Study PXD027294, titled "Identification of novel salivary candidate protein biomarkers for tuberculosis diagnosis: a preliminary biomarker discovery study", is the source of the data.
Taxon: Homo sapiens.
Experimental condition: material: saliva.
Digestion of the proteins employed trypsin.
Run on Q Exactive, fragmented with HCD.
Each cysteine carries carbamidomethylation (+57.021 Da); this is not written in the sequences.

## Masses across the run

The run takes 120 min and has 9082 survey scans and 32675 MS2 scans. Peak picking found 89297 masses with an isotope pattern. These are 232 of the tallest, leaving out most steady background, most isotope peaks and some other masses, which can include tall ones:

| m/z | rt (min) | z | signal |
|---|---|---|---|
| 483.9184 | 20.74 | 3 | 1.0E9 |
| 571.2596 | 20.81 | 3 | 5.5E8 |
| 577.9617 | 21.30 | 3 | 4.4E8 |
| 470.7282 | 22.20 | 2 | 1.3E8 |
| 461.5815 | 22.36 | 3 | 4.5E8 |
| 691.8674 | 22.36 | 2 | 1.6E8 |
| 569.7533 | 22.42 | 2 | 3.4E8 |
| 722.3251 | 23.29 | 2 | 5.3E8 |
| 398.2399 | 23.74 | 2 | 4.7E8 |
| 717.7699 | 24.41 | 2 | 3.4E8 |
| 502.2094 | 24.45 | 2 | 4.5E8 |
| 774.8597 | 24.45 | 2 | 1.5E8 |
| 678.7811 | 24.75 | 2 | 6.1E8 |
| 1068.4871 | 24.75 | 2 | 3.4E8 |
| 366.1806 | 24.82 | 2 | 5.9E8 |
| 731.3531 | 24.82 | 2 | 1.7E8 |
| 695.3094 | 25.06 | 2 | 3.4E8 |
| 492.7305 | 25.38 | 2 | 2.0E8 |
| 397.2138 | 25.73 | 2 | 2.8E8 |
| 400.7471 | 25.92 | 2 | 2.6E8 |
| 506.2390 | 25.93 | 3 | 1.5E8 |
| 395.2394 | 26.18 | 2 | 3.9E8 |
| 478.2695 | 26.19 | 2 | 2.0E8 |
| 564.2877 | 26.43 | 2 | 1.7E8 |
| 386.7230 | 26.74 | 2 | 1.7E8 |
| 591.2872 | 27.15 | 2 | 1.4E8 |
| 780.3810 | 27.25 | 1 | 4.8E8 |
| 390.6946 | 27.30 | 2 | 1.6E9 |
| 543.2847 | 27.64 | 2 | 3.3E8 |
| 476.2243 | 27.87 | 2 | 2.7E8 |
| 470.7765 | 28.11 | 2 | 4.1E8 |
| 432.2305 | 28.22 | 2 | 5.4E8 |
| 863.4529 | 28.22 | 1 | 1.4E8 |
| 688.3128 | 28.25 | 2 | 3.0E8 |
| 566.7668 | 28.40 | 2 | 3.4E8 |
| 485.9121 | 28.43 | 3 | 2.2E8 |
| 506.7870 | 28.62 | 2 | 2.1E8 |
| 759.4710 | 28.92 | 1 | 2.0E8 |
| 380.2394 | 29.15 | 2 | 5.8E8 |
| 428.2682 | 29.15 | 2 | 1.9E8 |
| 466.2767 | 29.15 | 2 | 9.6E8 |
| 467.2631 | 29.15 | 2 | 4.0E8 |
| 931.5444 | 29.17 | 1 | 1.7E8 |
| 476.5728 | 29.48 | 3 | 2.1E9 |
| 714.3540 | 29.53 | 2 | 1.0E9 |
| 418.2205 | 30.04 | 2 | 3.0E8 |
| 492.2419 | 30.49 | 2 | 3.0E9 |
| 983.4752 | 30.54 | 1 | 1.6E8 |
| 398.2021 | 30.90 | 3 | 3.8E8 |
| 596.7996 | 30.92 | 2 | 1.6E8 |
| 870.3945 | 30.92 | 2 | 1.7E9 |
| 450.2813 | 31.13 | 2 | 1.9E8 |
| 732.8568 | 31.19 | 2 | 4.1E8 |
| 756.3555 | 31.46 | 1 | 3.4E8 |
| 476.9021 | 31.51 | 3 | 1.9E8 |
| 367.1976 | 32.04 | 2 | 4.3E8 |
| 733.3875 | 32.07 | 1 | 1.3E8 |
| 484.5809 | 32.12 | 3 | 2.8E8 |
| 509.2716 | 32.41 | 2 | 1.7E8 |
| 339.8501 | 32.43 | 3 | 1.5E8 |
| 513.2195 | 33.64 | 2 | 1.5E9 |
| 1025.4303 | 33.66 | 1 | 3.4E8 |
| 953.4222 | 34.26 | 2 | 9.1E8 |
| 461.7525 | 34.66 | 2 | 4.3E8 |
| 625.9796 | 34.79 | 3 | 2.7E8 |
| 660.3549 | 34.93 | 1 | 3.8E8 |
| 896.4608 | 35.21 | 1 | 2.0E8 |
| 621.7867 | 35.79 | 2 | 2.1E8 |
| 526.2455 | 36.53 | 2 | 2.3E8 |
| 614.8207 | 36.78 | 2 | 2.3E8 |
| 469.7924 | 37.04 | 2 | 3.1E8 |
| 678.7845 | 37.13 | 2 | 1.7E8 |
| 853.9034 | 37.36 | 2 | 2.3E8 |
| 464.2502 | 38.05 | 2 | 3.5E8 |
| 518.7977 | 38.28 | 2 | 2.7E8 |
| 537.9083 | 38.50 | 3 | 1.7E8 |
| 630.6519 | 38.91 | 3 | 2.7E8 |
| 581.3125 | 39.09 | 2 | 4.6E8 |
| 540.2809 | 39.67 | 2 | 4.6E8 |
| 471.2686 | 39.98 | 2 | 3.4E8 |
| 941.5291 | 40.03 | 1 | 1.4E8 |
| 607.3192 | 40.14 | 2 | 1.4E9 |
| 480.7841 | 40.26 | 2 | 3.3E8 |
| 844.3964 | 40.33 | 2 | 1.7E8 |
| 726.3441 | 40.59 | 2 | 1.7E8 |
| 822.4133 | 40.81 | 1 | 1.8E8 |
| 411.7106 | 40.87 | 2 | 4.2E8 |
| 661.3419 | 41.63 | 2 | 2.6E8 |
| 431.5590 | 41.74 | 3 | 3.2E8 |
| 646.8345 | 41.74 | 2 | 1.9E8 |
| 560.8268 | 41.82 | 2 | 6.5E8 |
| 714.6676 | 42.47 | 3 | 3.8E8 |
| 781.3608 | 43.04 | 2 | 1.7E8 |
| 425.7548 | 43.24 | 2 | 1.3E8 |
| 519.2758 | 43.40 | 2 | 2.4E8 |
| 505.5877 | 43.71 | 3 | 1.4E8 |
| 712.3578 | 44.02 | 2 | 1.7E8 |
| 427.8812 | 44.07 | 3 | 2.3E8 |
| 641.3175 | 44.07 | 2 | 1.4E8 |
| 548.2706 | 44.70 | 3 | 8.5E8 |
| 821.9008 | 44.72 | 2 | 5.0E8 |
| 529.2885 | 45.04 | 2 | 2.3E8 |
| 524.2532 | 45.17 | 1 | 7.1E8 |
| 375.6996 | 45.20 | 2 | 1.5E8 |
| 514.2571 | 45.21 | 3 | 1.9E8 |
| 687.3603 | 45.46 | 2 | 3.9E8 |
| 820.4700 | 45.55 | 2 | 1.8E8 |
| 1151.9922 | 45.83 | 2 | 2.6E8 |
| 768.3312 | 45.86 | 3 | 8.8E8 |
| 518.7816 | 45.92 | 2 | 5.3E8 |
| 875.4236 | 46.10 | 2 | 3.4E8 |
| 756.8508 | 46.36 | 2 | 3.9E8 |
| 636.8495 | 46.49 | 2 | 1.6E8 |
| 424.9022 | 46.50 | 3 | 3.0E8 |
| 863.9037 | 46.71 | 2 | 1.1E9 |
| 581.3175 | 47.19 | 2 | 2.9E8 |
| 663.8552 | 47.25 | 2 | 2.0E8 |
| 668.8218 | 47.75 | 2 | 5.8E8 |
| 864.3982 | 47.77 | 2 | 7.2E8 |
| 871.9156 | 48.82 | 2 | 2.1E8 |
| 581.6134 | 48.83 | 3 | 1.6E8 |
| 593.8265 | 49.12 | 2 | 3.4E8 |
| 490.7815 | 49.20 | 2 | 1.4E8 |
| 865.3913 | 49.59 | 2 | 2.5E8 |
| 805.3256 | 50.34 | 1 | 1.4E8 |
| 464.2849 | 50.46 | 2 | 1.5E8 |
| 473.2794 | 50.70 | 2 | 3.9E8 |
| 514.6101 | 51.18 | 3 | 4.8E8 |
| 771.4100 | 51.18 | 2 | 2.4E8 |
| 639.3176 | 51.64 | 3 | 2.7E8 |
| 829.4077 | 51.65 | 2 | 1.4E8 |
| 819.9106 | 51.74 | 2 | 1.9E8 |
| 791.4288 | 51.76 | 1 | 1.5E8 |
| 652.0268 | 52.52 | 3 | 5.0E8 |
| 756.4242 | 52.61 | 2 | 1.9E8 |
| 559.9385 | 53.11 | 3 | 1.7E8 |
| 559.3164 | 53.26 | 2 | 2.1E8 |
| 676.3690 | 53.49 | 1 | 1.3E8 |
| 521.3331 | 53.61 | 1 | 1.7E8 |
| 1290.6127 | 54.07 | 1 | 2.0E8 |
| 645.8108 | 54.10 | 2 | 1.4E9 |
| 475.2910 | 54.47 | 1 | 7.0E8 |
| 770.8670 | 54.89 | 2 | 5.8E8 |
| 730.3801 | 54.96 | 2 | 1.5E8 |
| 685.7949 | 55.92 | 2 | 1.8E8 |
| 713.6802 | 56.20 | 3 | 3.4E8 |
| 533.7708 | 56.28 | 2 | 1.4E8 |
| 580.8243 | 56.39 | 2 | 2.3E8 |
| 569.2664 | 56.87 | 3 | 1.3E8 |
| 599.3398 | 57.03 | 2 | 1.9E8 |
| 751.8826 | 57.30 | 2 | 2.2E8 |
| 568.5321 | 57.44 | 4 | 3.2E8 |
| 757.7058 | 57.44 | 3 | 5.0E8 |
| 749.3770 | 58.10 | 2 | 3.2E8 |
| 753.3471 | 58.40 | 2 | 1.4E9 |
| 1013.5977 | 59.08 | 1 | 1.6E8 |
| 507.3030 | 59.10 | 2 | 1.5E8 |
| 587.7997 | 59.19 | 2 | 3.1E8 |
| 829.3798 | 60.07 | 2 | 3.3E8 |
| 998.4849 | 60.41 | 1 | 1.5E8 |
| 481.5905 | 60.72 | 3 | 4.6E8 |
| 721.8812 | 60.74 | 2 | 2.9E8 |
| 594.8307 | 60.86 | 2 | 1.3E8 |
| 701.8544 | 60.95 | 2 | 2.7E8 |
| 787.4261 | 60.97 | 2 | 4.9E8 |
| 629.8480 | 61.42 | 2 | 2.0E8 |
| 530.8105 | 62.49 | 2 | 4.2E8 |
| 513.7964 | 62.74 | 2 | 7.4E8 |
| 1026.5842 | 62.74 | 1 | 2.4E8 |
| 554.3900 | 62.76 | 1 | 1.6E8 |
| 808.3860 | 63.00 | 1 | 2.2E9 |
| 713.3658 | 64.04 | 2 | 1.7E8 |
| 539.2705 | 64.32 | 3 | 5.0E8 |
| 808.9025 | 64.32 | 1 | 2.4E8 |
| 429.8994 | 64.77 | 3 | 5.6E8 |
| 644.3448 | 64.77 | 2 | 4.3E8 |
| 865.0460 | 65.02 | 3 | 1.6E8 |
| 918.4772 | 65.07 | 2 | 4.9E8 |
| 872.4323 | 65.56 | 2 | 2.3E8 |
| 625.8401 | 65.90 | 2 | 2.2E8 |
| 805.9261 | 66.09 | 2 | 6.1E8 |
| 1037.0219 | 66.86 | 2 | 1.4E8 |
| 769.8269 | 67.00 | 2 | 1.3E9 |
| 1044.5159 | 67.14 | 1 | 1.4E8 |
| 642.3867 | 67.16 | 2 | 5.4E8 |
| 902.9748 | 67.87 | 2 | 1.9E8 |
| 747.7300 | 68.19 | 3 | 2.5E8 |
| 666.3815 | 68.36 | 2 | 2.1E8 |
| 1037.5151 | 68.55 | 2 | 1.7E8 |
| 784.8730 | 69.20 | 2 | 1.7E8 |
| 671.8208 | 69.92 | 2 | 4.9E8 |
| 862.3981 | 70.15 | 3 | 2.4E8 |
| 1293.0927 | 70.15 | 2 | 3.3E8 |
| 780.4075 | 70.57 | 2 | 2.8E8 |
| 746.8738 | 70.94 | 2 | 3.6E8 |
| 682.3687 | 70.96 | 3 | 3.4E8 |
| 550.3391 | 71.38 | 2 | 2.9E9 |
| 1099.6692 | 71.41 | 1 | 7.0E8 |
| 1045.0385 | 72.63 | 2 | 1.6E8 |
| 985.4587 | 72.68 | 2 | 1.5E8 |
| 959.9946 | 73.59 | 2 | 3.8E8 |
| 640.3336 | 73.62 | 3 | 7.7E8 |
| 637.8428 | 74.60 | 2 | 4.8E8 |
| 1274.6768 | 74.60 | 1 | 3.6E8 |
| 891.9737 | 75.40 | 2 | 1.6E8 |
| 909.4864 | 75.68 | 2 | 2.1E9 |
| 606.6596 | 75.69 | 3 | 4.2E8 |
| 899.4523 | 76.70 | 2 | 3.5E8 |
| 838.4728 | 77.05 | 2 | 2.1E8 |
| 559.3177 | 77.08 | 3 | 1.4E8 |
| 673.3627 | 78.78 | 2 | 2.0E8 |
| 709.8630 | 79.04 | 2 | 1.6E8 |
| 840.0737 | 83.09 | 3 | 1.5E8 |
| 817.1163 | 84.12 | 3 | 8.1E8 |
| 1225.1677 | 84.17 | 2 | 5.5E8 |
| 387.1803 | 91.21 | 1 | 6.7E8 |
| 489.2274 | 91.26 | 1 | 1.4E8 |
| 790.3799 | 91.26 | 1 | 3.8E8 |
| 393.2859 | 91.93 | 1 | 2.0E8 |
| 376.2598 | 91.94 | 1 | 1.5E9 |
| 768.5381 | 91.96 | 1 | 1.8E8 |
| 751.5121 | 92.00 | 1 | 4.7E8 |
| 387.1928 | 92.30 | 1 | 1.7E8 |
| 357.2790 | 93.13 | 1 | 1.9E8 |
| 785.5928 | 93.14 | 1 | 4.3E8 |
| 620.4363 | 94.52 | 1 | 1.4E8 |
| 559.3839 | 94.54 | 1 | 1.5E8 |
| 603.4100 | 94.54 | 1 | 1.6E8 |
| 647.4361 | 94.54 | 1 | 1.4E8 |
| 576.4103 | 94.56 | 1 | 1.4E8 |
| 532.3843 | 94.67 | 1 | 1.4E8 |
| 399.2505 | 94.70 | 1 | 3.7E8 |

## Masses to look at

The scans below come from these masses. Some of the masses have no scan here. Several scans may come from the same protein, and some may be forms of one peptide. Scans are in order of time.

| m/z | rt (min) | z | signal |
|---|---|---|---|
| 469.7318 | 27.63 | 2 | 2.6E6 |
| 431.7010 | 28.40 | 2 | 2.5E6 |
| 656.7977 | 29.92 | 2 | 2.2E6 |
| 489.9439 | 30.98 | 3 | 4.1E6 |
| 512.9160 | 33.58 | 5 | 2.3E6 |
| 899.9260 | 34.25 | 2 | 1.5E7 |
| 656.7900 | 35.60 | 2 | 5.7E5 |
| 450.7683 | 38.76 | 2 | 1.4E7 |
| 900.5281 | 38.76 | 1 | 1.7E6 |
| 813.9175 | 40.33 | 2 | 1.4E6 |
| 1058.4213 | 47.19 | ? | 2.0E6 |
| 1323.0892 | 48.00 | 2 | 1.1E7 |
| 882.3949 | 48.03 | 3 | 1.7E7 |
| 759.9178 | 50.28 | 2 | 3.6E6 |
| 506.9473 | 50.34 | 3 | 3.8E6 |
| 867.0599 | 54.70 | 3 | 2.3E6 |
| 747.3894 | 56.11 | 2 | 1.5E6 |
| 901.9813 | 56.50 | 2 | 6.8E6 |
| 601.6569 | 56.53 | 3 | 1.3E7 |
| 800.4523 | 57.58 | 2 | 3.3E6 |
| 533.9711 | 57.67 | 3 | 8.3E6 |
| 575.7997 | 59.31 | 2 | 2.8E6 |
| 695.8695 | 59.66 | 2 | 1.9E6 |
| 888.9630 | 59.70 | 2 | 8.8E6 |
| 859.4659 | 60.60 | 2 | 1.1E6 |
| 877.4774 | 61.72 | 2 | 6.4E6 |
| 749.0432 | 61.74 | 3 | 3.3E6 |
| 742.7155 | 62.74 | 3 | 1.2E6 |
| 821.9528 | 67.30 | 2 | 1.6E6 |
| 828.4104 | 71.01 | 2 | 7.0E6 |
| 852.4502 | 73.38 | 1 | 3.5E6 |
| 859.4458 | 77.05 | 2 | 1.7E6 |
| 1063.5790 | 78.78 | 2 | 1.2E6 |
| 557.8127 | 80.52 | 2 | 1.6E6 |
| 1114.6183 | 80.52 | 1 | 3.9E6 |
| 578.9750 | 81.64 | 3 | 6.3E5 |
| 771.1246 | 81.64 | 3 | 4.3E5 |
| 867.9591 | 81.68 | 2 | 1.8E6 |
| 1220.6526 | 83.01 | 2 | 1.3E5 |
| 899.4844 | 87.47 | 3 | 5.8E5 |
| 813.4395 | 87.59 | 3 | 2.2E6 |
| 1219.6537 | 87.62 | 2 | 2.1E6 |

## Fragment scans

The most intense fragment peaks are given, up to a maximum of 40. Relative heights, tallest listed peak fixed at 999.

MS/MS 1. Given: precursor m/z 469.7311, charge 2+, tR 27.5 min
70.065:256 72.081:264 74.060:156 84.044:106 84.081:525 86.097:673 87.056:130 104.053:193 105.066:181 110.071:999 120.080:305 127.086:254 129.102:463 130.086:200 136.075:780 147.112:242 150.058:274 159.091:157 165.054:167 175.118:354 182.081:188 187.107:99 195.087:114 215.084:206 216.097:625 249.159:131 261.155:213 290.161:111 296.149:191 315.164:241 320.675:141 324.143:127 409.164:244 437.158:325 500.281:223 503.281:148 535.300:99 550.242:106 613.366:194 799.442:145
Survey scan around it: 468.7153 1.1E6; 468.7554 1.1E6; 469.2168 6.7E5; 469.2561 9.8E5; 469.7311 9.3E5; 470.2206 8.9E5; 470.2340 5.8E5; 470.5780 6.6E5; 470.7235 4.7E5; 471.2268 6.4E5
Ions assigned: 72.081 [immonium V] | 74.060 [immonium T] | 84.044 [immonium Q-NH3] | 87.056 [immonium N] | 136.075 [immonium Y] | 182.081 [y1] | 216.097 [b2] | 315.164 [b3] | 437.158 [y4-NH3]
Candidate: SQVVAGTNY [35%]; alternatively something unlisted [65%]

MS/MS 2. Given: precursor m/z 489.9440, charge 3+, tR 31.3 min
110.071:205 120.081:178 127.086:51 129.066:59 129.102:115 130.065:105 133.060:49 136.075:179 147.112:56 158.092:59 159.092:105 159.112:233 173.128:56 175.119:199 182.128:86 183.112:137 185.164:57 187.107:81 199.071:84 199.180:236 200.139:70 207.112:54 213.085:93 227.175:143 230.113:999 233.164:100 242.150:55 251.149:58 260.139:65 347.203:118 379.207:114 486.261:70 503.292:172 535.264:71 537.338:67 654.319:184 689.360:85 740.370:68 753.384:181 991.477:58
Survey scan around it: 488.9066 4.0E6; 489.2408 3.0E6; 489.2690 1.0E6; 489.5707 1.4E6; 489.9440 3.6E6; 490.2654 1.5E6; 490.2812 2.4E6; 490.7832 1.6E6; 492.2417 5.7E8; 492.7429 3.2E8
Ions assigned: none
Candidate: no confident match

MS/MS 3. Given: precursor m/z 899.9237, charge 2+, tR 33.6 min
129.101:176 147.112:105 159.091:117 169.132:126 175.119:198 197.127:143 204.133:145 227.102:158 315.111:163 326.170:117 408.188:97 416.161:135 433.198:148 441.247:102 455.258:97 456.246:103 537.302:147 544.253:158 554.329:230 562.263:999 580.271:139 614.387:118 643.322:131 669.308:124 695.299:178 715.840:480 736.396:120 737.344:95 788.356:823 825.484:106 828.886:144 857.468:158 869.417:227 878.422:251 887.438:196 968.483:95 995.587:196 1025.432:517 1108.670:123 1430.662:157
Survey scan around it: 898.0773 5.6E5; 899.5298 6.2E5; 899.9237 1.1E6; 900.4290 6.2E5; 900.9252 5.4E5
Ions assigned: 129.101 [y1-H2O] | 147.112 [y1] | 169.132 [VP-CO internal] | 197.127 [VP internal] | 227.102 [PE internal] | 315.111 [PGC internal] | 326.170 [VPE internal] | 408.188 [y3] | 416.161 [PGCT internal] | 544.253 [y5-H2O] | 562.263 [y5] | 643.322 [PGCTKV internal] | 715.840 [y13 2+] | 788.356 [y7] | 828.886 [y15 2+] | 869.417 [y8-H2O] | 1430.662 [y13]
Candidate: [Carbamyl]-VPEPGCTKVPEPGCTK [25%]; alternatively VPEPGCTK[Carbamyl]VPEPGCTK [15%]; alternatively something unlisted [60%]
The doubt is over which residue is modified.

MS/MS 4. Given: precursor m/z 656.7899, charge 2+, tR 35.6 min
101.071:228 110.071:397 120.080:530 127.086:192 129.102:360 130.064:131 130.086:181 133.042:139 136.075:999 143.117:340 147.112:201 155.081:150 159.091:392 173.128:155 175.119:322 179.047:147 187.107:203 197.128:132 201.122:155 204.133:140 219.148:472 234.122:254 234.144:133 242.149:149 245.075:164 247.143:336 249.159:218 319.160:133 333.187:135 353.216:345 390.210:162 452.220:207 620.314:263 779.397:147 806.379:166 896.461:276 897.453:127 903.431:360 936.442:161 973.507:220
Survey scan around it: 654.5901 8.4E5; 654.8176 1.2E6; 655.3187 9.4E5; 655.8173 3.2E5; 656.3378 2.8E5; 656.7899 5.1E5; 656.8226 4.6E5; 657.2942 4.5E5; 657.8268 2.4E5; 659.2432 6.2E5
Ions assigned: 101.071 [immonium Q] | 129.102 [y1-H2O] | 130.086 [y1-NH3] | 147.112 [y1] | 234.144 [y2]
Candidate: [Acetyl]-MDEM[Oxidation]ATTQISK [55%]; alternatively something unlisted [45%]

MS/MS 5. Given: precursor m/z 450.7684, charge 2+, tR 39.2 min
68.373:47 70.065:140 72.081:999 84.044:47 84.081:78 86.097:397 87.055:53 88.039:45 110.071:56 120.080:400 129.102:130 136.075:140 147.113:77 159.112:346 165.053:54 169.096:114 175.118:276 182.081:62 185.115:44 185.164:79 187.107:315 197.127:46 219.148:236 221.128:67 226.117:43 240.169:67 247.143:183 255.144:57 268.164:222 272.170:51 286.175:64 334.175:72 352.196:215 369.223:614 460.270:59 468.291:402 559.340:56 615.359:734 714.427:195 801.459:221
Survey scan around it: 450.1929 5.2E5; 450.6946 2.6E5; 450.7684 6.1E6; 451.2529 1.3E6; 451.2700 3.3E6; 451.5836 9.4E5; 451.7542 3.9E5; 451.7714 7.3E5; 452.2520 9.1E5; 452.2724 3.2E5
Ions assigned: 70.065 [immonium P] | 72.081 [immonium V] | 120.080 [immonium F] | 159.112 [a2] | 169.096 [b2-H2O] | 175.118 [y1] | 187.107 [b2] | 197.127 [VP internal] | 219.148 [VF-CO internal] | 247.143 [VF internal] | 255.144 [y2-NH3] | 268.164 [b3-H2O] | 272.170 [y2] | 286.175 [b3] | 334.175 [SVF internal] | 352.196 [y3-NH3] | 369.223 [y3] | 468.291 [y4] | 615.359 [y5] | 714.427 [y6] | 801.459 [y7]
Candidate: VSVFVPPR [99%]

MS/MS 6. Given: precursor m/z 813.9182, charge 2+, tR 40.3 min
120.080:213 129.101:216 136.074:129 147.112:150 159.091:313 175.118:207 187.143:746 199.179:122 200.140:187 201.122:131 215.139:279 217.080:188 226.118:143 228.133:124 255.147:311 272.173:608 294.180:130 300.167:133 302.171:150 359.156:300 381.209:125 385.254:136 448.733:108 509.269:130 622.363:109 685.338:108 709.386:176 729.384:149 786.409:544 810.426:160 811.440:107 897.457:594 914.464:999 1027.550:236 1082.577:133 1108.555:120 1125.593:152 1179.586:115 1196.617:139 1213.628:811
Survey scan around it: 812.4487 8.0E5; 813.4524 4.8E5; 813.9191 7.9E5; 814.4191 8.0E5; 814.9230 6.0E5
Ions assigned: 120.080 [immonium F] | 129.101 [y1-H2O] | 147.112 [y1] | 187.143 [a2] | 215.139 [b2] | 294.180 [y2] | 300.167 [AGK[Carbamyl] internal] | 302.171 [b3] | 381.209 [y3] | 509.269 [y4] | 622.363 [y5] | 709.386 [y6] | 810.426 [y7] | 897.457 [y8] | 1108.555 [y10-NH3] | 1125.593 [y10] | 1179.586 [y11-NH3] | 1196.617 [y11]
Candidate: TLSEAGK[Carbamyl]STSIQSFK [90%]

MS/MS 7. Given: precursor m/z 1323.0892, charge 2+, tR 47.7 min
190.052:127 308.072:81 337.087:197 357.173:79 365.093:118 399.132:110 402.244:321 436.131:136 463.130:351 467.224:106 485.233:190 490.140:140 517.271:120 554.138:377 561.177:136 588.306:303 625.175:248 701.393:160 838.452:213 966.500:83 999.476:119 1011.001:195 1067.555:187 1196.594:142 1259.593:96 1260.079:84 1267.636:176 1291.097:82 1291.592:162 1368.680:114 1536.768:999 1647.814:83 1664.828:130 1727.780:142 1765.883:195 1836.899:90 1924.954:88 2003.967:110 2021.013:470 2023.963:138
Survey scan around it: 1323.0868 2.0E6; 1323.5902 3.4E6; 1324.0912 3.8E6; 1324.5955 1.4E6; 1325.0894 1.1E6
Ions assigned: 190.052 [b1] | 308.072 [M[Oxidation]C internal] | 337.087 [b2] | 357.173 [PSAT internal] | 365.093 [M[Oxidation]CG internal] | 402.244 [y3] | 436.131 [M[Oxidation]CGA internal] | 485.233 [PSATQ internal] | 490.140 [b4-CH4SO] | 517.271 [y4] | 554.138 [b4] | 561.177 [b5-CH4SO] | 588.306 [y5] | 625.175 [b5] | 701.393 [y6] | 838.452 [y7] | 966.500 [y8] | 1011.001 [y19 2+] | 1067.555 [y9] | 1196.594 [y10] | 1267.636 [y11] | 1368.680 [y12] | 1536.768 [y14] | 1647.814 [y15-NH3] | 1664.828 [y15] | 1765.883 [y16] | 1836.899 [y17] | 2003.967 [y19-NH3] | 2021.013 [y19]
Candidate: [Acetyl]-M[Oxidation]M[Oxidation]CGAPSATQPATAETQHIADQVR [99%]

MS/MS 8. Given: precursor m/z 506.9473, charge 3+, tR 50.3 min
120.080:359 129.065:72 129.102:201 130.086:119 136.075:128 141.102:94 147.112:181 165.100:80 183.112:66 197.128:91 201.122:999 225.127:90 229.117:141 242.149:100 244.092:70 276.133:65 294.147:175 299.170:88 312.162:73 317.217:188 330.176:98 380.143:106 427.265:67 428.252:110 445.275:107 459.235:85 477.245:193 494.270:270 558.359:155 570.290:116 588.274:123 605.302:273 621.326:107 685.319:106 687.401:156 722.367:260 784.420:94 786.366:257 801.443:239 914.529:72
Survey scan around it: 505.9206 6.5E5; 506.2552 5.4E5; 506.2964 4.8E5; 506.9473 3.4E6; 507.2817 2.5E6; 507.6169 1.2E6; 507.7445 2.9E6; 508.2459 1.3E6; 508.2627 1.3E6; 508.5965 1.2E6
Ions assigned: 120.080 [immonium F] | 129.102 [y1-H2O] | 130.086 [y1-NH3] | 147.112 [y1] | 242.149 [QL internal] | 244.092 [NE internal] | 276.133 [FQ internal] | 294.147 [b6-H2O 2+] | 299.170 [LQG internal] | 312.162 [b4-H2O] | 317.217 [y3] | 330.176 [b4] | 427.265 [y4-H2O] | 428.252 [y4-NH3] | 445.275 [y4] | 459.235 [b5-H2O] | 477.245 [b5] | 558.359 [y5] | 588.274 [b6-NH3] | 605.302 [b6] | 687.401 [y6] | 784.420 [y7-NH3] | 801.443 [y7] | 914.529 [y8]
Candidate: KGGSFQLNELQGLK [99%]

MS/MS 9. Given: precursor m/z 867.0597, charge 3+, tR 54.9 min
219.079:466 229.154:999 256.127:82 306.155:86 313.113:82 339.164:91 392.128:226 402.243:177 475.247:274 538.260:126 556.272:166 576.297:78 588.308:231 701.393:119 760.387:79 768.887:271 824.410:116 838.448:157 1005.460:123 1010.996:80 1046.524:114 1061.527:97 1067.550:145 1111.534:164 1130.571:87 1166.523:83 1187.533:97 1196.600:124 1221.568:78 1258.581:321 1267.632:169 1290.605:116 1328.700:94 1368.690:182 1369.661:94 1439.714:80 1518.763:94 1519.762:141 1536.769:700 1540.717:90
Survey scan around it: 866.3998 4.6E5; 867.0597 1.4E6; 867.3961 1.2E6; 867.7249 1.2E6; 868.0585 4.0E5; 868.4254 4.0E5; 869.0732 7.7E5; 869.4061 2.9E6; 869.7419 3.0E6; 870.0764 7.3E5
Against scan 7, this peptide measures about 46.01 Da lighter. The peaks in common include that scan's y6, y7, y9, y10, y11, y12, y14 and y19 2+.
Ions assigned: 256.127 [APS internal] | 402.243 [y3] | 475.247 [y8-NH3 2+] | 588.308 [y5] | 701.393 [y6] | 768.887 [y14 2+] | 824.410 [y15-NH3 2+] | 838.448 [y7] | 1010.996 [y19 2+] | 1046.524 [y20 2+] | 1067.550 [y9] | 1196.600 [y10] | 1267.632 [y11] | 1368.690 [y12] | 1439.714 [y13] | 1518.763 [y14-H2O] | 1519.762 [y14-NH3] | 1536.769 [y14]
Candidate: [Formyl]-MMCGAPSATQPATAETQHIADQVR [80%]; alternatively something unlisted [20%]

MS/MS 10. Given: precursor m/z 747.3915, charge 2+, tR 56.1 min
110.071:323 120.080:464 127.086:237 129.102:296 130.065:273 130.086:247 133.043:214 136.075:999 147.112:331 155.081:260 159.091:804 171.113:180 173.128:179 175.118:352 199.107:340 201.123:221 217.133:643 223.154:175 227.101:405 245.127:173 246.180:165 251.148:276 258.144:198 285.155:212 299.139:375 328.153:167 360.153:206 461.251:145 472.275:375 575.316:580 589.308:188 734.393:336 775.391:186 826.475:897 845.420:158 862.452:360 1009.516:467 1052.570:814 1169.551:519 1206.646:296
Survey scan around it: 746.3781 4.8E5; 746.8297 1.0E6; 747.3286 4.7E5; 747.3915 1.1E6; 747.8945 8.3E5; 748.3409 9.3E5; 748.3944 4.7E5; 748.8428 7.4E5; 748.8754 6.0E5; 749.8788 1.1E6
Ions assigned: 159.091 [immonium W] | 175.118 [y1] | 575.316 [y11 2+] | 826.475 [y8] | 1052.570 [y10] | 1206.646 [y12]
Candidate: WTGPPEPIEAAVAR [90%]

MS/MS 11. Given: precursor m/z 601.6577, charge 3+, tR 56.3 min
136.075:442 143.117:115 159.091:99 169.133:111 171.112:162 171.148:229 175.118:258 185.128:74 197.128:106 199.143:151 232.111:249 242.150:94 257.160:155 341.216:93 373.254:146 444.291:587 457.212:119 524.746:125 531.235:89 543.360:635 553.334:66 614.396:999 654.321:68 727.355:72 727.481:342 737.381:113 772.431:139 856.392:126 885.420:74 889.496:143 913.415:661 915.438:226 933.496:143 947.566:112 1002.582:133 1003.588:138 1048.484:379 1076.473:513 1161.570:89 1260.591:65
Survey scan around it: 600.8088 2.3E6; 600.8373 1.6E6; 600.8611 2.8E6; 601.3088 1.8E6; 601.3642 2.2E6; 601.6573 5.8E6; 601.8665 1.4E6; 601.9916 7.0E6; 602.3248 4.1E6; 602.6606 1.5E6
Ions assigned: 136.075 [immonium Y] | 143.117 [AV-CO internal] | 169.133 [PV-CO internal] | 171.112 [AV internal] | 171.148 [VV-CO internal] | 175.118 [y1] | 185.128 [LA internal] | 197.128 [PV internal] | 199.143 [VV internal] | 232.111 [a2] | 242.150 [AVA internal] | 257.160 [y2-NH3] | 341.216 [AVAV internal] | 373.254 [y3] | 444.291 [y4] | 457.212 [b8 2+] | 531.235 [b4] | 543.360 [y5] | 614.396 [y6] | 727.355 [b6] | 727.481 [y7] | 772.431 [y14 2+] | 856.392 [b7] | 885.420 [a8] | 913.415 [b8] | 947.566 [y9] | 1048.484 [a9] | 1076.473 [b9] | 1260.591 [b11]
Candidate: CVDRPVEGYLAVAVVR [99%]

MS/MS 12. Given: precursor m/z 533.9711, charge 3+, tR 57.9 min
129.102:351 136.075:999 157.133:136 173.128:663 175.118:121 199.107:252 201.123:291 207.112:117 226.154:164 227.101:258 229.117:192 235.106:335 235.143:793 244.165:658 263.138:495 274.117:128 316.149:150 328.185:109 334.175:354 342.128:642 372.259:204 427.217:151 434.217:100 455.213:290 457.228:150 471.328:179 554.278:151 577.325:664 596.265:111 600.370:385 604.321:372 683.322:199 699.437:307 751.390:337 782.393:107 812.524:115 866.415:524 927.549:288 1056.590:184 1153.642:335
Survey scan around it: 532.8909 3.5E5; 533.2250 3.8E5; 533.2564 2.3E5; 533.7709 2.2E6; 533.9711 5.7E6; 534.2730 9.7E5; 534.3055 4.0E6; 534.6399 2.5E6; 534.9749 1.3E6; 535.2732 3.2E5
Ions assigned: 129.102 [y1-H2O] | 136.075 [immonium Y] | 199.107 [PE-CO internal] | 201.123 [DL-CO internal] | 207.112 [YA-CO internal] | 226.154 [y2-H2O] | 227.101 [PE internal] | 229.117 [DL internal] | 235.106 [YA internal] | 235.143 [a2] | 244.165 [y2] | 263.138 [b2] | 328.185 [DLV internal] | 334.175 [b3] | 342.128 [PED internal] | 372.259 [y3] | 455.213 [LPED internal] | 457.228 [EDLV internal] | 471.328 [y4] | 554.278 [PEDLV internal] | 577.325 [y10 2+] | 600.370 [y5] | 683.322 [PEDLVE internal] | 699.437 [y6] | 812.524 [y7] | 927.549 [y8] | 1056.590 [y9] | 1153.642 [y10]
Candidate: VYALPEDLVEVKPK [99%]

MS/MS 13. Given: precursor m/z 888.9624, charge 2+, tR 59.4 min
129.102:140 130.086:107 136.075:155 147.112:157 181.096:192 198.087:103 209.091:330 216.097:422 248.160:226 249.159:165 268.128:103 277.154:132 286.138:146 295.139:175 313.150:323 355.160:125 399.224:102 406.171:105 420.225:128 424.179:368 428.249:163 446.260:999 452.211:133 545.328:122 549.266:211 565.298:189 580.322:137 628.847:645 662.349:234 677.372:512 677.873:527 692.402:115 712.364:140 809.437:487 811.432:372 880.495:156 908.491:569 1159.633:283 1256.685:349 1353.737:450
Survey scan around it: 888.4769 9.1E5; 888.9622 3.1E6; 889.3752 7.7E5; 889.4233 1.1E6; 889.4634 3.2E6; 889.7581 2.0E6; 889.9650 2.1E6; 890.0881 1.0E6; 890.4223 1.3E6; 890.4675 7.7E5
Ions assigned: 129.102 [y1-H2O] | 130.086 [y1-NH3] | 147.112 [y1] | 181.096 [a2] | 198.087 [SQ-H2O internal] | 209.091 [b2] | 216.097 [SQ internal] | 248.160 [y2] | 268.128 [a3] | 295.139 [PSQ-H2O internal] | 313.150 [PSQ internal] | 355.160 [PQE internal] | 399.224 [VPTT internal] | 406.171 [b4-H2O] | 420.225 [QPPP internal] | 424.179 [b4] | 428.249 [y4-H2O] | 446.260 [y4] | 452.211 [PPQE internal] | 545.328 [y5] | 549.266 [PPPQE internal] | 565.298 [PPQEI internal] | 580.322 [y10 2+] | 628.847 [y11 2+] | 662.349 [PPPQEI internal] | 677.372 [y12 2+] | 677.873 [y12 2+ isotope] | 692.402 [y6] | 712.364 [PPQEIF internal] | 1159.633 [y10] | 1256.685 [y11] | 1353.737 [y12]
Candidate: [Gln->pyro-Glu]-QPSQPPPQEIFVPTTK [99%]

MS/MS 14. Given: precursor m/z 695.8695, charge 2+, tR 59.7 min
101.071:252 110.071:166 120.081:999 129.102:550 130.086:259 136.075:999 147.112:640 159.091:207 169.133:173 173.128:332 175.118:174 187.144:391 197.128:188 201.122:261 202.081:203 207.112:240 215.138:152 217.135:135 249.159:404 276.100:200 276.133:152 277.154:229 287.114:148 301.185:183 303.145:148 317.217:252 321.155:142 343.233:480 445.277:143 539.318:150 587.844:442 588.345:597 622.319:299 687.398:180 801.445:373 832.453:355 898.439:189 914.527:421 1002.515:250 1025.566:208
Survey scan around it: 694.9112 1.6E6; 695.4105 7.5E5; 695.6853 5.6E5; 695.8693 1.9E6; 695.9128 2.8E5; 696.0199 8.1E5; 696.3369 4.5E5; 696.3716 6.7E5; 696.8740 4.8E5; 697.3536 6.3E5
Compared with scan 8, the neutral mass is about 128.10 Da lighter. Shared peaks include scan 8's y1, y3, y4, y6, y7 and y8. Moved by the same mass: that scan's b4 to 202.081 (b3 here).
Ions assigned: 101.071 [immonium Q] | 120.081 [immonium F] | 129.102 [y1-H2O] | 130.086 [y1-NH3] | 147.112 [y1] | 202.081 [b3] | 317.217 [y3] | 445.277 [y4] | 687.398 [y6] | 801.445 [y7] | 914.527 [y8] | 1025.566 [y9-NH3]
Candidate: GGSFQLNELQGLK [99%]

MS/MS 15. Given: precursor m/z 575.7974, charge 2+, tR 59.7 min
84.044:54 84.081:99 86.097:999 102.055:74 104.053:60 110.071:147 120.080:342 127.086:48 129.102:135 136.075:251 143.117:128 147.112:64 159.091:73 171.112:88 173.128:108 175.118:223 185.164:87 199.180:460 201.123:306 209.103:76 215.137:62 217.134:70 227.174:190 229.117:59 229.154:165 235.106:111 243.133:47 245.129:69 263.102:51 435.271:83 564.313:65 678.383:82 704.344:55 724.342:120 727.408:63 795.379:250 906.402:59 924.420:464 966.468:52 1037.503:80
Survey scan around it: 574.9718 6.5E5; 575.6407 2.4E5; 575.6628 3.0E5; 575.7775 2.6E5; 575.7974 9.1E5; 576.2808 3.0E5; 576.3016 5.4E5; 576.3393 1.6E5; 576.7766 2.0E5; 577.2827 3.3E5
Ions assigned: 84.044 [immonium E-H2O] | 86.097 [immonium L/I] | 102.055 [immonium E] | 120.080 [immonium F] | 175.118 [y1] | 199.180 [a2] | 215.137 [LE-CO internal] | 227.174 [b2] | 243.133 [LE internal] | 435.271 [y3] | 564.313 [y4] | 724.342 [y5] | 795.379 [y6] | 906.402 [y7-H2O] | 924.420 [y7] | 1037.503 [y8]
Candidate: LLEACEFLR [99%]

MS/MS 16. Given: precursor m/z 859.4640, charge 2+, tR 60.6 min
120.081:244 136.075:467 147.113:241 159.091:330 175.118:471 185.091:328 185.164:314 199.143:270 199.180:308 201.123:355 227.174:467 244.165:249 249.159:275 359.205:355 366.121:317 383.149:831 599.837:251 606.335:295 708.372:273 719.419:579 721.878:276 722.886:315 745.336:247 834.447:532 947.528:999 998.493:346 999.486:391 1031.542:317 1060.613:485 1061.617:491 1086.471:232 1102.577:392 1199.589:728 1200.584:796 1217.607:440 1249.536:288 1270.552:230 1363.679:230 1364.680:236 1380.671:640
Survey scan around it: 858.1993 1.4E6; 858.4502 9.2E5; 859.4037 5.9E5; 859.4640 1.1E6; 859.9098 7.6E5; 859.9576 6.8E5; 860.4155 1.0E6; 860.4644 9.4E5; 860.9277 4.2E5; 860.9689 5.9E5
Ions assigned: none
Candidate: none found

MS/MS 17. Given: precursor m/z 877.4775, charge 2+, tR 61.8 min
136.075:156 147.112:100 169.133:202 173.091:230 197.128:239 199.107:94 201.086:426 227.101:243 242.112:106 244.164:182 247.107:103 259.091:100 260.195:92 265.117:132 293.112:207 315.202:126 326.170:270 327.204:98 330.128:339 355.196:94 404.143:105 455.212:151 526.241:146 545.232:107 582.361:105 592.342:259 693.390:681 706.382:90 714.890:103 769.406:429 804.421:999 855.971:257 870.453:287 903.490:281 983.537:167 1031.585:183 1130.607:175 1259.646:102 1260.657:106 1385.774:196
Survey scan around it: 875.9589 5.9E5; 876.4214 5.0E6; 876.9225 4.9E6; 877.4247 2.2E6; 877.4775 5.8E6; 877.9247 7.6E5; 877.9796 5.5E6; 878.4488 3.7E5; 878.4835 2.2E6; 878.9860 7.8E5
Ions assigned: none
Candidate: no reliable match

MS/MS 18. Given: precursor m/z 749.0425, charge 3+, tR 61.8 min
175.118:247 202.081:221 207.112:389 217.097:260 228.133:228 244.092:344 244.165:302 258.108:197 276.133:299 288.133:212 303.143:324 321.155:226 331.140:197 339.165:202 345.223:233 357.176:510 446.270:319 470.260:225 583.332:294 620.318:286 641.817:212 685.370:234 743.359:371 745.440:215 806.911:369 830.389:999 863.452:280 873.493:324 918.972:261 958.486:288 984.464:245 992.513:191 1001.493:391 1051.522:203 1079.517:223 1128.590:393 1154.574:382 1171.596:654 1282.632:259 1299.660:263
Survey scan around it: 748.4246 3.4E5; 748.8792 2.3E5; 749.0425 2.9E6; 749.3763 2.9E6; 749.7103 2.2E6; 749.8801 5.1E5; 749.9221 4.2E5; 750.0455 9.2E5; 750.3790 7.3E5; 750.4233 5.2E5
Ions assigned: none
Candidate: no confident match

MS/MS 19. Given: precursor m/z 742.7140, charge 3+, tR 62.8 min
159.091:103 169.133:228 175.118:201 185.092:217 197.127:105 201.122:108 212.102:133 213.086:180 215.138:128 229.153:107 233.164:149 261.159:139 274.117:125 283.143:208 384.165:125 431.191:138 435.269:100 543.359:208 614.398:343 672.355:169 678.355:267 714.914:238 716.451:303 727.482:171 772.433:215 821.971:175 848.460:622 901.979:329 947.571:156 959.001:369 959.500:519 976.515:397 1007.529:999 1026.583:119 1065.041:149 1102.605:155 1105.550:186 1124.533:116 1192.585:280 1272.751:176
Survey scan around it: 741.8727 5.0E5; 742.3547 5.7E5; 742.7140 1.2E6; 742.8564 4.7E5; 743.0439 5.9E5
Against scan 11, the neutral mass is about 423.17 Da heavier. Shared peaks include that scan's y1, y5, y6, y7, y9 and y14 2+.
Ions assigned: 169.133 [PV-CO internal] | 175.118 [y1] | 185.092 [a2] | 197.127 [PV internal] | 212.102 [PN internal] | 213.086 [b2] | 543.359 [y5] | 614.398 [y6] | 714.914 [y13 2+] | 727.482 [y7] | 772.433 [y14 2+] | 821.971 [y15 2+] | 901.979 [y16 2+] | 947.571 [y9] | 959.001 [y17 2+] | 959.500 [y17 2+ isotope] | 1007.529 [y18 2+] | 1065.041 [y19 2+]
Candidate: PDPNCVDRPVEGYLAVAVVR [99%]

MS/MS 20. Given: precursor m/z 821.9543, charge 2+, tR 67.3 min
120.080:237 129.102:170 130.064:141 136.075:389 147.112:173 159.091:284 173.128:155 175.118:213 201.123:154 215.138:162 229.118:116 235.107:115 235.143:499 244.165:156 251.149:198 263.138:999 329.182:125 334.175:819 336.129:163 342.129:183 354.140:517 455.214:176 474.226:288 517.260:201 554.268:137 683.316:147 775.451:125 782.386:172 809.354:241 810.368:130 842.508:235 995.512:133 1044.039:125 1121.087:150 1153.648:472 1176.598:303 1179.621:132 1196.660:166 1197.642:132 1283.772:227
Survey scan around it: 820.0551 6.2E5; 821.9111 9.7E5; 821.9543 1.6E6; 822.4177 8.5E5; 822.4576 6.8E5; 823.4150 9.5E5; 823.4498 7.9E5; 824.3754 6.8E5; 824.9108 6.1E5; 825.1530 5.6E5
Ions assigned: 129.102 [y1-H2O] | 136.075 [immonium Y] | 147.112 [y1] | 235.143 [a2] | 244.165 [y2] | 263.138 [b2] | 334.175 [b3] | 342.129 [PED internal] | 455.214 [LPED internal] | 1179.621 [y10-NH3]
Candidate: VYALPEDLVEVK[Carbamyl]PK [35%]; alternatively something unlisted [65%]

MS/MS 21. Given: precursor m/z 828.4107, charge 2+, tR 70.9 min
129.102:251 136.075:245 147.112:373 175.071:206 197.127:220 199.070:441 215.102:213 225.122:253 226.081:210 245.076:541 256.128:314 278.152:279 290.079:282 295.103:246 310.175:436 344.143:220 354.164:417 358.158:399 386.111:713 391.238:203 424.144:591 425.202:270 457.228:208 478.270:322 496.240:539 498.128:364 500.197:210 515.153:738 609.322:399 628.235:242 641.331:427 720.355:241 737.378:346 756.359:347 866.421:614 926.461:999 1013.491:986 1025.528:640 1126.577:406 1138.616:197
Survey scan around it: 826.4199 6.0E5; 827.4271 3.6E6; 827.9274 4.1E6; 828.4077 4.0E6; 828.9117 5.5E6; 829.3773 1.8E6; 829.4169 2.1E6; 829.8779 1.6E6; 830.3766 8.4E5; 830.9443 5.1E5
Ions assigned: 129.102 [y1-H2O] | 136.075 [immonium Y] | 147.112 [y1] | 175.071 [b2] | 256.128 [b3-H2O] | 278.152 [y2] | 344.143 [VDE internal] | 358.158 [DEL internal] | 391.238 [y3] | 457.228 [VDEL internal] | 478.270 [y4] | 500.197 [b5-H2O] | 641.331 [y5] | 756.359 [y6] | 926.461 [y8] | 1025.528 [y9] | 1138.616 [y10]
Candidate: SSVDELVGIDYSLMK [99%]
Looks chimeric with: QNCELFEQLGEYK, 2+, precursor 829.38. Ions: 310.175 [y2] | 496.240 [y4] | 609.322 [y5] | 737.378 [y6] | 866.421 [y7] | 1013.491 [y8] | 1126.577 [y9]

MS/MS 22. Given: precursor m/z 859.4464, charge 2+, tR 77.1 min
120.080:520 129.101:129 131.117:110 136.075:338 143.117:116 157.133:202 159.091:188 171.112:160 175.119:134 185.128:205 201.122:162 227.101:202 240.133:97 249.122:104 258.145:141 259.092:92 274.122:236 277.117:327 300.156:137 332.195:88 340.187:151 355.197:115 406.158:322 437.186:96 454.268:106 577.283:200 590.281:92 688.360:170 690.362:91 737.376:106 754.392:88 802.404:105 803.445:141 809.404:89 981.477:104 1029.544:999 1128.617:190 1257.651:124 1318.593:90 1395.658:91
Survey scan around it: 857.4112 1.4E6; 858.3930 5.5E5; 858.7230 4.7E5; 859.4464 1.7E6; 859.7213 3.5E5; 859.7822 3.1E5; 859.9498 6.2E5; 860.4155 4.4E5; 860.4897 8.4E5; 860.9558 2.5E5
Ions assigned: 120.080 [immonium F] | 129.101 [y1-H2O] | 157.133 [a2] | 185.128 [b2] | 227.101 [PE internal] | 249.122 [FE-CO internal] | 258.145 [y2-H2O] | 259.092 [EE internal] | 277.117 [FE internal] | 332.195 [b3] | 340.187 [PEL internal] | 406.158 [FEE internal] | 577.283 [y5] | 590.281 [b5] | 690.362 [y6] | 803.445 [y7] | 1029.544 [y9] | 1128.617 [y10] | 1257.651 [y11]
Candidate: ALFEEVPELLTEAEK [99%]

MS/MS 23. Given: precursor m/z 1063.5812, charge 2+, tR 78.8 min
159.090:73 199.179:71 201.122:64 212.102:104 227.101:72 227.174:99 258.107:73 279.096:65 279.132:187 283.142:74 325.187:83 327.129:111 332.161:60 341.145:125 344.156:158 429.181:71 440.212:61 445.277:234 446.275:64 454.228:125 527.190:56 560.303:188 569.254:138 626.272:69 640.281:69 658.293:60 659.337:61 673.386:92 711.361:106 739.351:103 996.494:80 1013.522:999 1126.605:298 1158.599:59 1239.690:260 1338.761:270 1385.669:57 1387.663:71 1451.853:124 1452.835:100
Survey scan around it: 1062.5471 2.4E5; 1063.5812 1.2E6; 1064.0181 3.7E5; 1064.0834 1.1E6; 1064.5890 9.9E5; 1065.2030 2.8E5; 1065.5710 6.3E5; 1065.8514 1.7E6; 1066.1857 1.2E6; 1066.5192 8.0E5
Ions assigned: 199.179 [LL-CO internal] | 201.122 [LS internal] | 212.102 [b2-NH3] | 227.174 [LL internal] | 325.187 [LPN internal] | 327.129 [b3-NH3] | 332.161 [LSM internal] | 341.145 [PNE internal] | 344.156 [b3] | 440.212 [b4-NH3] | 445.277 [y4] | 454.228 [LPNE internal] | 560.303 [y5] | 569.254 [PNEID internal] | 626.272 [PNEIDG internal] | 673.386 [y6] | 996.494 [y9-NH3] | 1013.522 [y9] | 1126.605 [y10] | 1239.690 [y11] | 1338.761 [y12] | 1451.853 [y13]
Candidate: GK[Carbamyl]DLSMIVLLPNEIDGLQK [90%]

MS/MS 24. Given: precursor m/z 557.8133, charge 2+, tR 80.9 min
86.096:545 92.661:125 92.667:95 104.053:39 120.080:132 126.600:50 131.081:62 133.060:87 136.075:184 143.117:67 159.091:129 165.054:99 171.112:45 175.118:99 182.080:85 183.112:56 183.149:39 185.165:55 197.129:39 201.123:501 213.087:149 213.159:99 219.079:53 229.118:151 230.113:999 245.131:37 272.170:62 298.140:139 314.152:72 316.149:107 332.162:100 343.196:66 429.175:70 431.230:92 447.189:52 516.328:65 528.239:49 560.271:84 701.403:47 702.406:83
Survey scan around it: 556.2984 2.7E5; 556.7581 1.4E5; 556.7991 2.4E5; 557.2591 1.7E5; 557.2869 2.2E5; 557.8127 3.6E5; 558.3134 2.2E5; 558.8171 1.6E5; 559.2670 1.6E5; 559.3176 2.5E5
Ions assigned: 86.096 [immonium L/I] | 104.053 [immonium M] | 133.060 [y1] | 185.165 [IV-CO internal] | 201.123 [a2] | 213.087 [y2-NH3] | 213.159 [IV internal] | 219.079 [SM internal] | 229.118 [b2] | 230.113 [y2] | 245.131 [MI internal] | 298.140 [b3-H2O] | 314.152 [LSM-H2O internal] | 316.149 [b3] | 332.162 [LSM internal] | 343.196 [y3] | 429.175 [b4-H2O] | 431.230 [SMIV internal] | 447.189 [b4] | 560.271 [b5]
Candidate: DLSMIVLLPN [99%]

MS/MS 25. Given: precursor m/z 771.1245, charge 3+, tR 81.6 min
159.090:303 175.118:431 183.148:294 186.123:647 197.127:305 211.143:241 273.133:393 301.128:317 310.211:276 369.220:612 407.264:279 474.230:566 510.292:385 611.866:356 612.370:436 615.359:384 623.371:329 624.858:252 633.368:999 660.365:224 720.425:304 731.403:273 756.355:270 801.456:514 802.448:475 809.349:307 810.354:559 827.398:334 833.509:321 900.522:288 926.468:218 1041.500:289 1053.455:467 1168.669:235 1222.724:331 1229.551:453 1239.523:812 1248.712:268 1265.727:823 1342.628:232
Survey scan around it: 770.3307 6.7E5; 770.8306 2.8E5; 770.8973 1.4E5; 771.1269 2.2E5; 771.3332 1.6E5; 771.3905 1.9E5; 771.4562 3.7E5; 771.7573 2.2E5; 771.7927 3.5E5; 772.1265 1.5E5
Ions assigned: 175.118 [y1] | 186.123 [a2] | 310.211 [VPL internal] | 369.220 [y3] | 407.264 [VPLP internal] | 510.292 [PVIAE internal] | 615.359 [y5] | 623.371 [PVIAEL internal] | 624.858 [y11-NH3 2+] | 633.368 [y11 2+] | 801.456 [y7] | 900.522 [y8] | 1168.669 [y10] | 1248.712 [y11-NH3] | 1265.727 [y11]
Candidate: NVPLPVIAELPPK[Carbamyl]VSVFVPPR [40%]; alternatively something unlisted [60%]

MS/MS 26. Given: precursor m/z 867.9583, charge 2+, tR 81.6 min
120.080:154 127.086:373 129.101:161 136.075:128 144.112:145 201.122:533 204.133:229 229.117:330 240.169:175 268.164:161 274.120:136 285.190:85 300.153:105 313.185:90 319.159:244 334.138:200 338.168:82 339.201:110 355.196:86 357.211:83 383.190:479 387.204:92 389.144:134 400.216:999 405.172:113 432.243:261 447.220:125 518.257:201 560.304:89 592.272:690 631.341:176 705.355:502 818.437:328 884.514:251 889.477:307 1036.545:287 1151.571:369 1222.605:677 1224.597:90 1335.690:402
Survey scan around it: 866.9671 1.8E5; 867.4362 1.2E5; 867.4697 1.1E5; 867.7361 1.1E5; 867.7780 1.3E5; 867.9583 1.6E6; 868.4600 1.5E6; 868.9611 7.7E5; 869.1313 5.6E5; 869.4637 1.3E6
Ions assigned: 120.080 [immonium F] | 129.101 [y1-H2O] | 201.122 [a2] | 204.133 [y2] | 229.117 [b2] | 274.120 [LC internal] | 285.190 [LK[Carbamyl] internal] | 300.153 [LAD internal] | 319.159 [y3] | 334.138 [ADF internal] | 383.190 [b3-NH3] | 387.204 [LLC internal] | 389.144 [CLD internal] | 400.216 [b3] | 405.172 [ADFA internal] | 432.243 [y4] | 447.220 [LADF internal] | 592.272 [y5] | 705.355 [y6] | 818.437 [y7] | 889.477 [y8] | 1036.545 [y9] | 1151.571 [y10] | 1222.605 [y11] | 1335.690 [y12]
Candidate: DLK[Carbamyl]LADFALLCLDGK [90%]

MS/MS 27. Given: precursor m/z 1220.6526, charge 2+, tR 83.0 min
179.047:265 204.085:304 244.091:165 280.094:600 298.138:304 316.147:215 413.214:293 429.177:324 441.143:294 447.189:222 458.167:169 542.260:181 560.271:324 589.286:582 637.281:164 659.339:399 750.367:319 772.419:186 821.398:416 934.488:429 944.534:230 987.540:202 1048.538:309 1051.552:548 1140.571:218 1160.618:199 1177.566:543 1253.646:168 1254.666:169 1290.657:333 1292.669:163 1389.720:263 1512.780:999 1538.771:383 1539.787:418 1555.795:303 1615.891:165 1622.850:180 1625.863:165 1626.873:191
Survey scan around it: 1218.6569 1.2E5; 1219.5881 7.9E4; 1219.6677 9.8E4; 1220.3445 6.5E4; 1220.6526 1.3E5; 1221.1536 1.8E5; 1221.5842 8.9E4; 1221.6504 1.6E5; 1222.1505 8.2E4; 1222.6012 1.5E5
Ions assigned: 298.138 [b3-H2O] | 316.147 [b3] | 429.177 [b4-H2O] | 447.189 [b4] | 542.260 [b5-H2O] | 560.271 [b5] | 659.339 [b6] | 772.419 [b7] | 987.540 [y8] | 1538.771 [y13-NH3] | 1539.787 [y13-NH3 isotope] | 1555.795 [y13]
Candidate: DLSMIVLLPNEIDGLQKLEEK[Carbamyl] [35%]; alternatively something unlisted [65%]

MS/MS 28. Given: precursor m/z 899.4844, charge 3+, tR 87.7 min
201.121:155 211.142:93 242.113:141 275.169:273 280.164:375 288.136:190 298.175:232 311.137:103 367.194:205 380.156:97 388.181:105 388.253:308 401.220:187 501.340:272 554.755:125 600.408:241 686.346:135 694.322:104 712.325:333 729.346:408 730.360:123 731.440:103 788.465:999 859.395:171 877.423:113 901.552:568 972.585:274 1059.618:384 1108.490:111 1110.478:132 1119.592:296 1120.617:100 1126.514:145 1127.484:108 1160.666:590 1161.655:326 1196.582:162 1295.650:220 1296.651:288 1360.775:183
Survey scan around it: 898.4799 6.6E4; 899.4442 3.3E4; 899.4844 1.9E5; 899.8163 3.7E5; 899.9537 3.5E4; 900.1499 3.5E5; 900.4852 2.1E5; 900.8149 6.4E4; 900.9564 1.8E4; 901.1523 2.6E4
Ions assigned: 201.121 [y2-NH3] | 211.142 [PI internal] | 242.113 [b2-NH3] | 275.169 [y3] | 280.164 [SPI-H2O internal] | 288.136 [GMV internal] | 298.175 [SPI internal] | 311.137 [FY internal] | 388.181 [b3] | 388.253 [y4] | 401.220 [LGMV internal] | 501.340 [y5] | 554.755 [b9-H2O 2+] | 600.408 [y6] | 712.325 [b6-NH3] | 729.346 [b6] | 731.440 [y7] | 788.465 [y8] | 859.395 [b7-NH3] | 901.552 [y9] | 972.585 [y10] | 1059.618 [y11] | 1108.490 [b9-H2O] | 1126.514 [b9] | 1160.666 [y12] | 1360.775 [y14]
Candidate: SK[Carbamyl]ENNIFYSPISITSALGMVLLGAK [80%]; alternatively [Carbamyl]-SKENNIFYSPISITSALGMVLLGAK [10%]
The doubt is over which residue is modified.

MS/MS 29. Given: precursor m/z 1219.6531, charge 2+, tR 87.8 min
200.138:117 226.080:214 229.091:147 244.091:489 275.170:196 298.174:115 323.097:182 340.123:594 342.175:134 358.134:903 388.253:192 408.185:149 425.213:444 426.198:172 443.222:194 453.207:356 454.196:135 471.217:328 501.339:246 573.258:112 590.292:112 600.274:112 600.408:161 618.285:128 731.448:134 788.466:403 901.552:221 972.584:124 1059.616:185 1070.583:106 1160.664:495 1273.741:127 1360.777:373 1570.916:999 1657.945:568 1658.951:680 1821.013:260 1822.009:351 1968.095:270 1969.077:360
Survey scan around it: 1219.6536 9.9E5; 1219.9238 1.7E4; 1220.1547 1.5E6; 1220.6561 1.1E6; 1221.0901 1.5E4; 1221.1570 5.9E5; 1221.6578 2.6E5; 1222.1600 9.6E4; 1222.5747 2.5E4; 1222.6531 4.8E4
Ions assigned: 200.138 [y2-H2O] | 226.080 [b2-H2O] | 229.091 [NN internal] | 244.091 [b2] | 275.170 [y3] | 298.174 [SPI internal] | 340.123 [b3-H2O] | 342.175 [NNI internal] | 358.134 [b3] | 388.253 [y4] | 443.222 [a4] | 453.207 [b4-H2O] | 454.196 [b4-NH3] | 471.217 [b4] | 501.339 [y5] | 590.292 [a5] | 600.274 [b5-H2O] | 600.408 [y6] | 618.285 [b5] | 731.448 [y7] | 788.466 [y8] | 901.552 [y9] | 972.584 [y10] | 1059.616 [y11] | 1160.664 [y12] | 1273.741 [y13] | 1360.777 [y14] | 1570.916 [y16] | 1657.945 [y17] | 1658.951 [y17 isotope] | 1821.013 [y18] | 1822.009 [y18 isotope]
Candidate: ENNIFYSPISITSALGMVLLGAK [99%]

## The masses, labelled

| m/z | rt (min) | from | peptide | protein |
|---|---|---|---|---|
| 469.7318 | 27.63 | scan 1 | SQVVAGTNY (only a guess) | CSTB, if the peptide is right |
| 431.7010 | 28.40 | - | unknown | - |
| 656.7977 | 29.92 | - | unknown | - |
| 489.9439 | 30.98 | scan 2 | unknown | - |
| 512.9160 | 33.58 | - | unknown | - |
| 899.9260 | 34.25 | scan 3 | [Carbamyl]-VPEPGCTKVPEPGCTK (only a guess) | SPRR3, if the peptide is right |
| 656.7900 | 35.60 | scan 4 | [Acetyl]-MDEM[Oxidation]ATTQISK (uncertain) | PLS3, if the peptide is right |
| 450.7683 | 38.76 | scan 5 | VSVFVPPR | IGHM (or a close relative) |
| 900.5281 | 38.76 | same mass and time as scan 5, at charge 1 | VSVFVPPR | IGHM (or a close relative) |
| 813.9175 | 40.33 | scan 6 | TLSEAGK[Carbamyl]STSIQSFK | PLS3 |
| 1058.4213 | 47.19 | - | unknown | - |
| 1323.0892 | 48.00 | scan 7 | [Acetyl]-M[Oxidation]M[Oxidation]CGAPSATQPATAETQHIADQVR | CSTB |
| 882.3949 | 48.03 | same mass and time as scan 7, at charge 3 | [Acetyl]-M[Oxidation]M[Oxidation]CGAPSATQPATAETQHIADQVR | CSTB |
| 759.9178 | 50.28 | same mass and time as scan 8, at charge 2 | KGGSFQLNELQGLK | LTF |
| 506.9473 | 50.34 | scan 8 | KGGSFQLNELQGLK | LTF |
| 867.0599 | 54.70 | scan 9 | [Formyl]-MMCGAPSATQPATAETQHIADQVR (uncertain) | CSTB, if the peptide is right |
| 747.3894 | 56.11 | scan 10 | WTGPPEPIEAAVAR | LTF |
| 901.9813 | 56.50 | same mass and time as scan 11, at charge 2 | CVDRPVEGYLAVAVVR | LTF |
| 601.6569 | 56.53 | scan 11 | CVDRPVEGYLAVAVVR | LTF |
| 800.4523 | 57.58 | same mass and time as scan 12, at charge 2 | VYALPEDLVEVKPK | PLS3 |
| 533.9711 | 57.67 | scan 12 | VYALPEDLVEVKPK | PLS3 |
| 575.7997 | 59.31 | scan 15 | LLEACEFLR | LTF |
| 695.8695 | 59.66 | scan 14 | GGSFQLNELQGLK | LTF |
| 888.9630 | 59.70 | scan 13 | [Gln->pyro-Glu]-QPSQPPPQEIFVPTTK | SPRR3 |
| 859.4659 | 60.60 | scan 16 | unknown | - |
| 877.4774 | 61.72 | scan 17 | unknown | - |
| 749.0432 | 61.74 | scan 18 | unknown | - |
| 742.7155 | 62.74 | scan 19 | PDPNCVDRPVEGYLAVAVVR | LTF |
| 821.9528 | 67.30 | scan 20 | VYALPEDLVEVK[Carbamyl]PK (only a guess) | PLS3, if the peptide is right |
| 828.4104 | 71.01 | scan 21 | SSVDELVGIDYSLMK | PLTP |
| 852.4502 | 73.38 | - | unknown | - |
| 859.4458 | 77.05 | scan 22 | ALFEEVPELLTEAEK | ATIC |
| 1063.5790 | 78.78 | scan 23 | GK[Carbamyl]DLSMIVLLPNEIDGLQK | SERPINB3 (or a close relative) |
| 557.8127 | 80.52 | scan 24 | DLSMIVLLPN | SERPINB3 (or a close relative) |
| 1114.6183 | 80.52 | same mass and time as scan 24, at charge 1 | DLSMIVLLPN | SERPINB3 (or a close relative) |
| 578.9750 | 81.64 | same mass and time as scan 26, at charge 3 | DLK[Carbamyl]LADFALLCLDGK | LTF |
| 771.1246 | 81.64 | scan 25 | NVPLPVIAELPPK[Carbamyl]VSVFVPPR (only a guess) | IGHM (or a close relative), if the peptide is right |
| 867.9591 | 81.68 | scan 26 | DLK[Carbamyl]LADFALLCLDGK | LTF |
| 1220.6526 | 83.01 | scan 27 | DLSMIVLLPNEIDGLQKLEEK[Carbamyl] (only a guess) | SERPINB3 (or a close relative), if the peptide is right |
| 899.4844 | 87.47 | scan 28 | SK[Carbamyl]ENNIFYSPISITSALGMVLLGAK (site uncertain) | SERPINB3 (or a close relative) |
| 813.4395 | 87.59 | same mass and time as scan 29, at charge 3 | ENNIFYSPISITSALGMVLLGAK | SERPINB3 (or a close relative) |
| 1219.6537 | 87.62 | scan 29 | ENNIFYSPISITSALGMVLLGAK | SERPINB3 (or a close relative) |

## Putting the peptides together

- Scans 6 and 12: 2 peptides of Plastin-3 (PLS3, P13797). These scans cover residues 531-545 and 600-613 of its 630 residues. Scans 4 and 20 may belong here too.
- Scans 8, 10, 11, 14, 15, 19 and 26: 7 peptides of Lactotransferrin (LTF, P02788). These scans cover residues 119-132, 157-170, 442-461, 584-598 and 701-709 of its 710 residues.
- Scans 23, 24, 28 and 29: 4 peptides of Serpin B3 (SERPINB3, P29508). These scans cover residues 22-46 and 238-256 of its 390 residues. Each could also come from a close relative. Scan 27 may belong here too.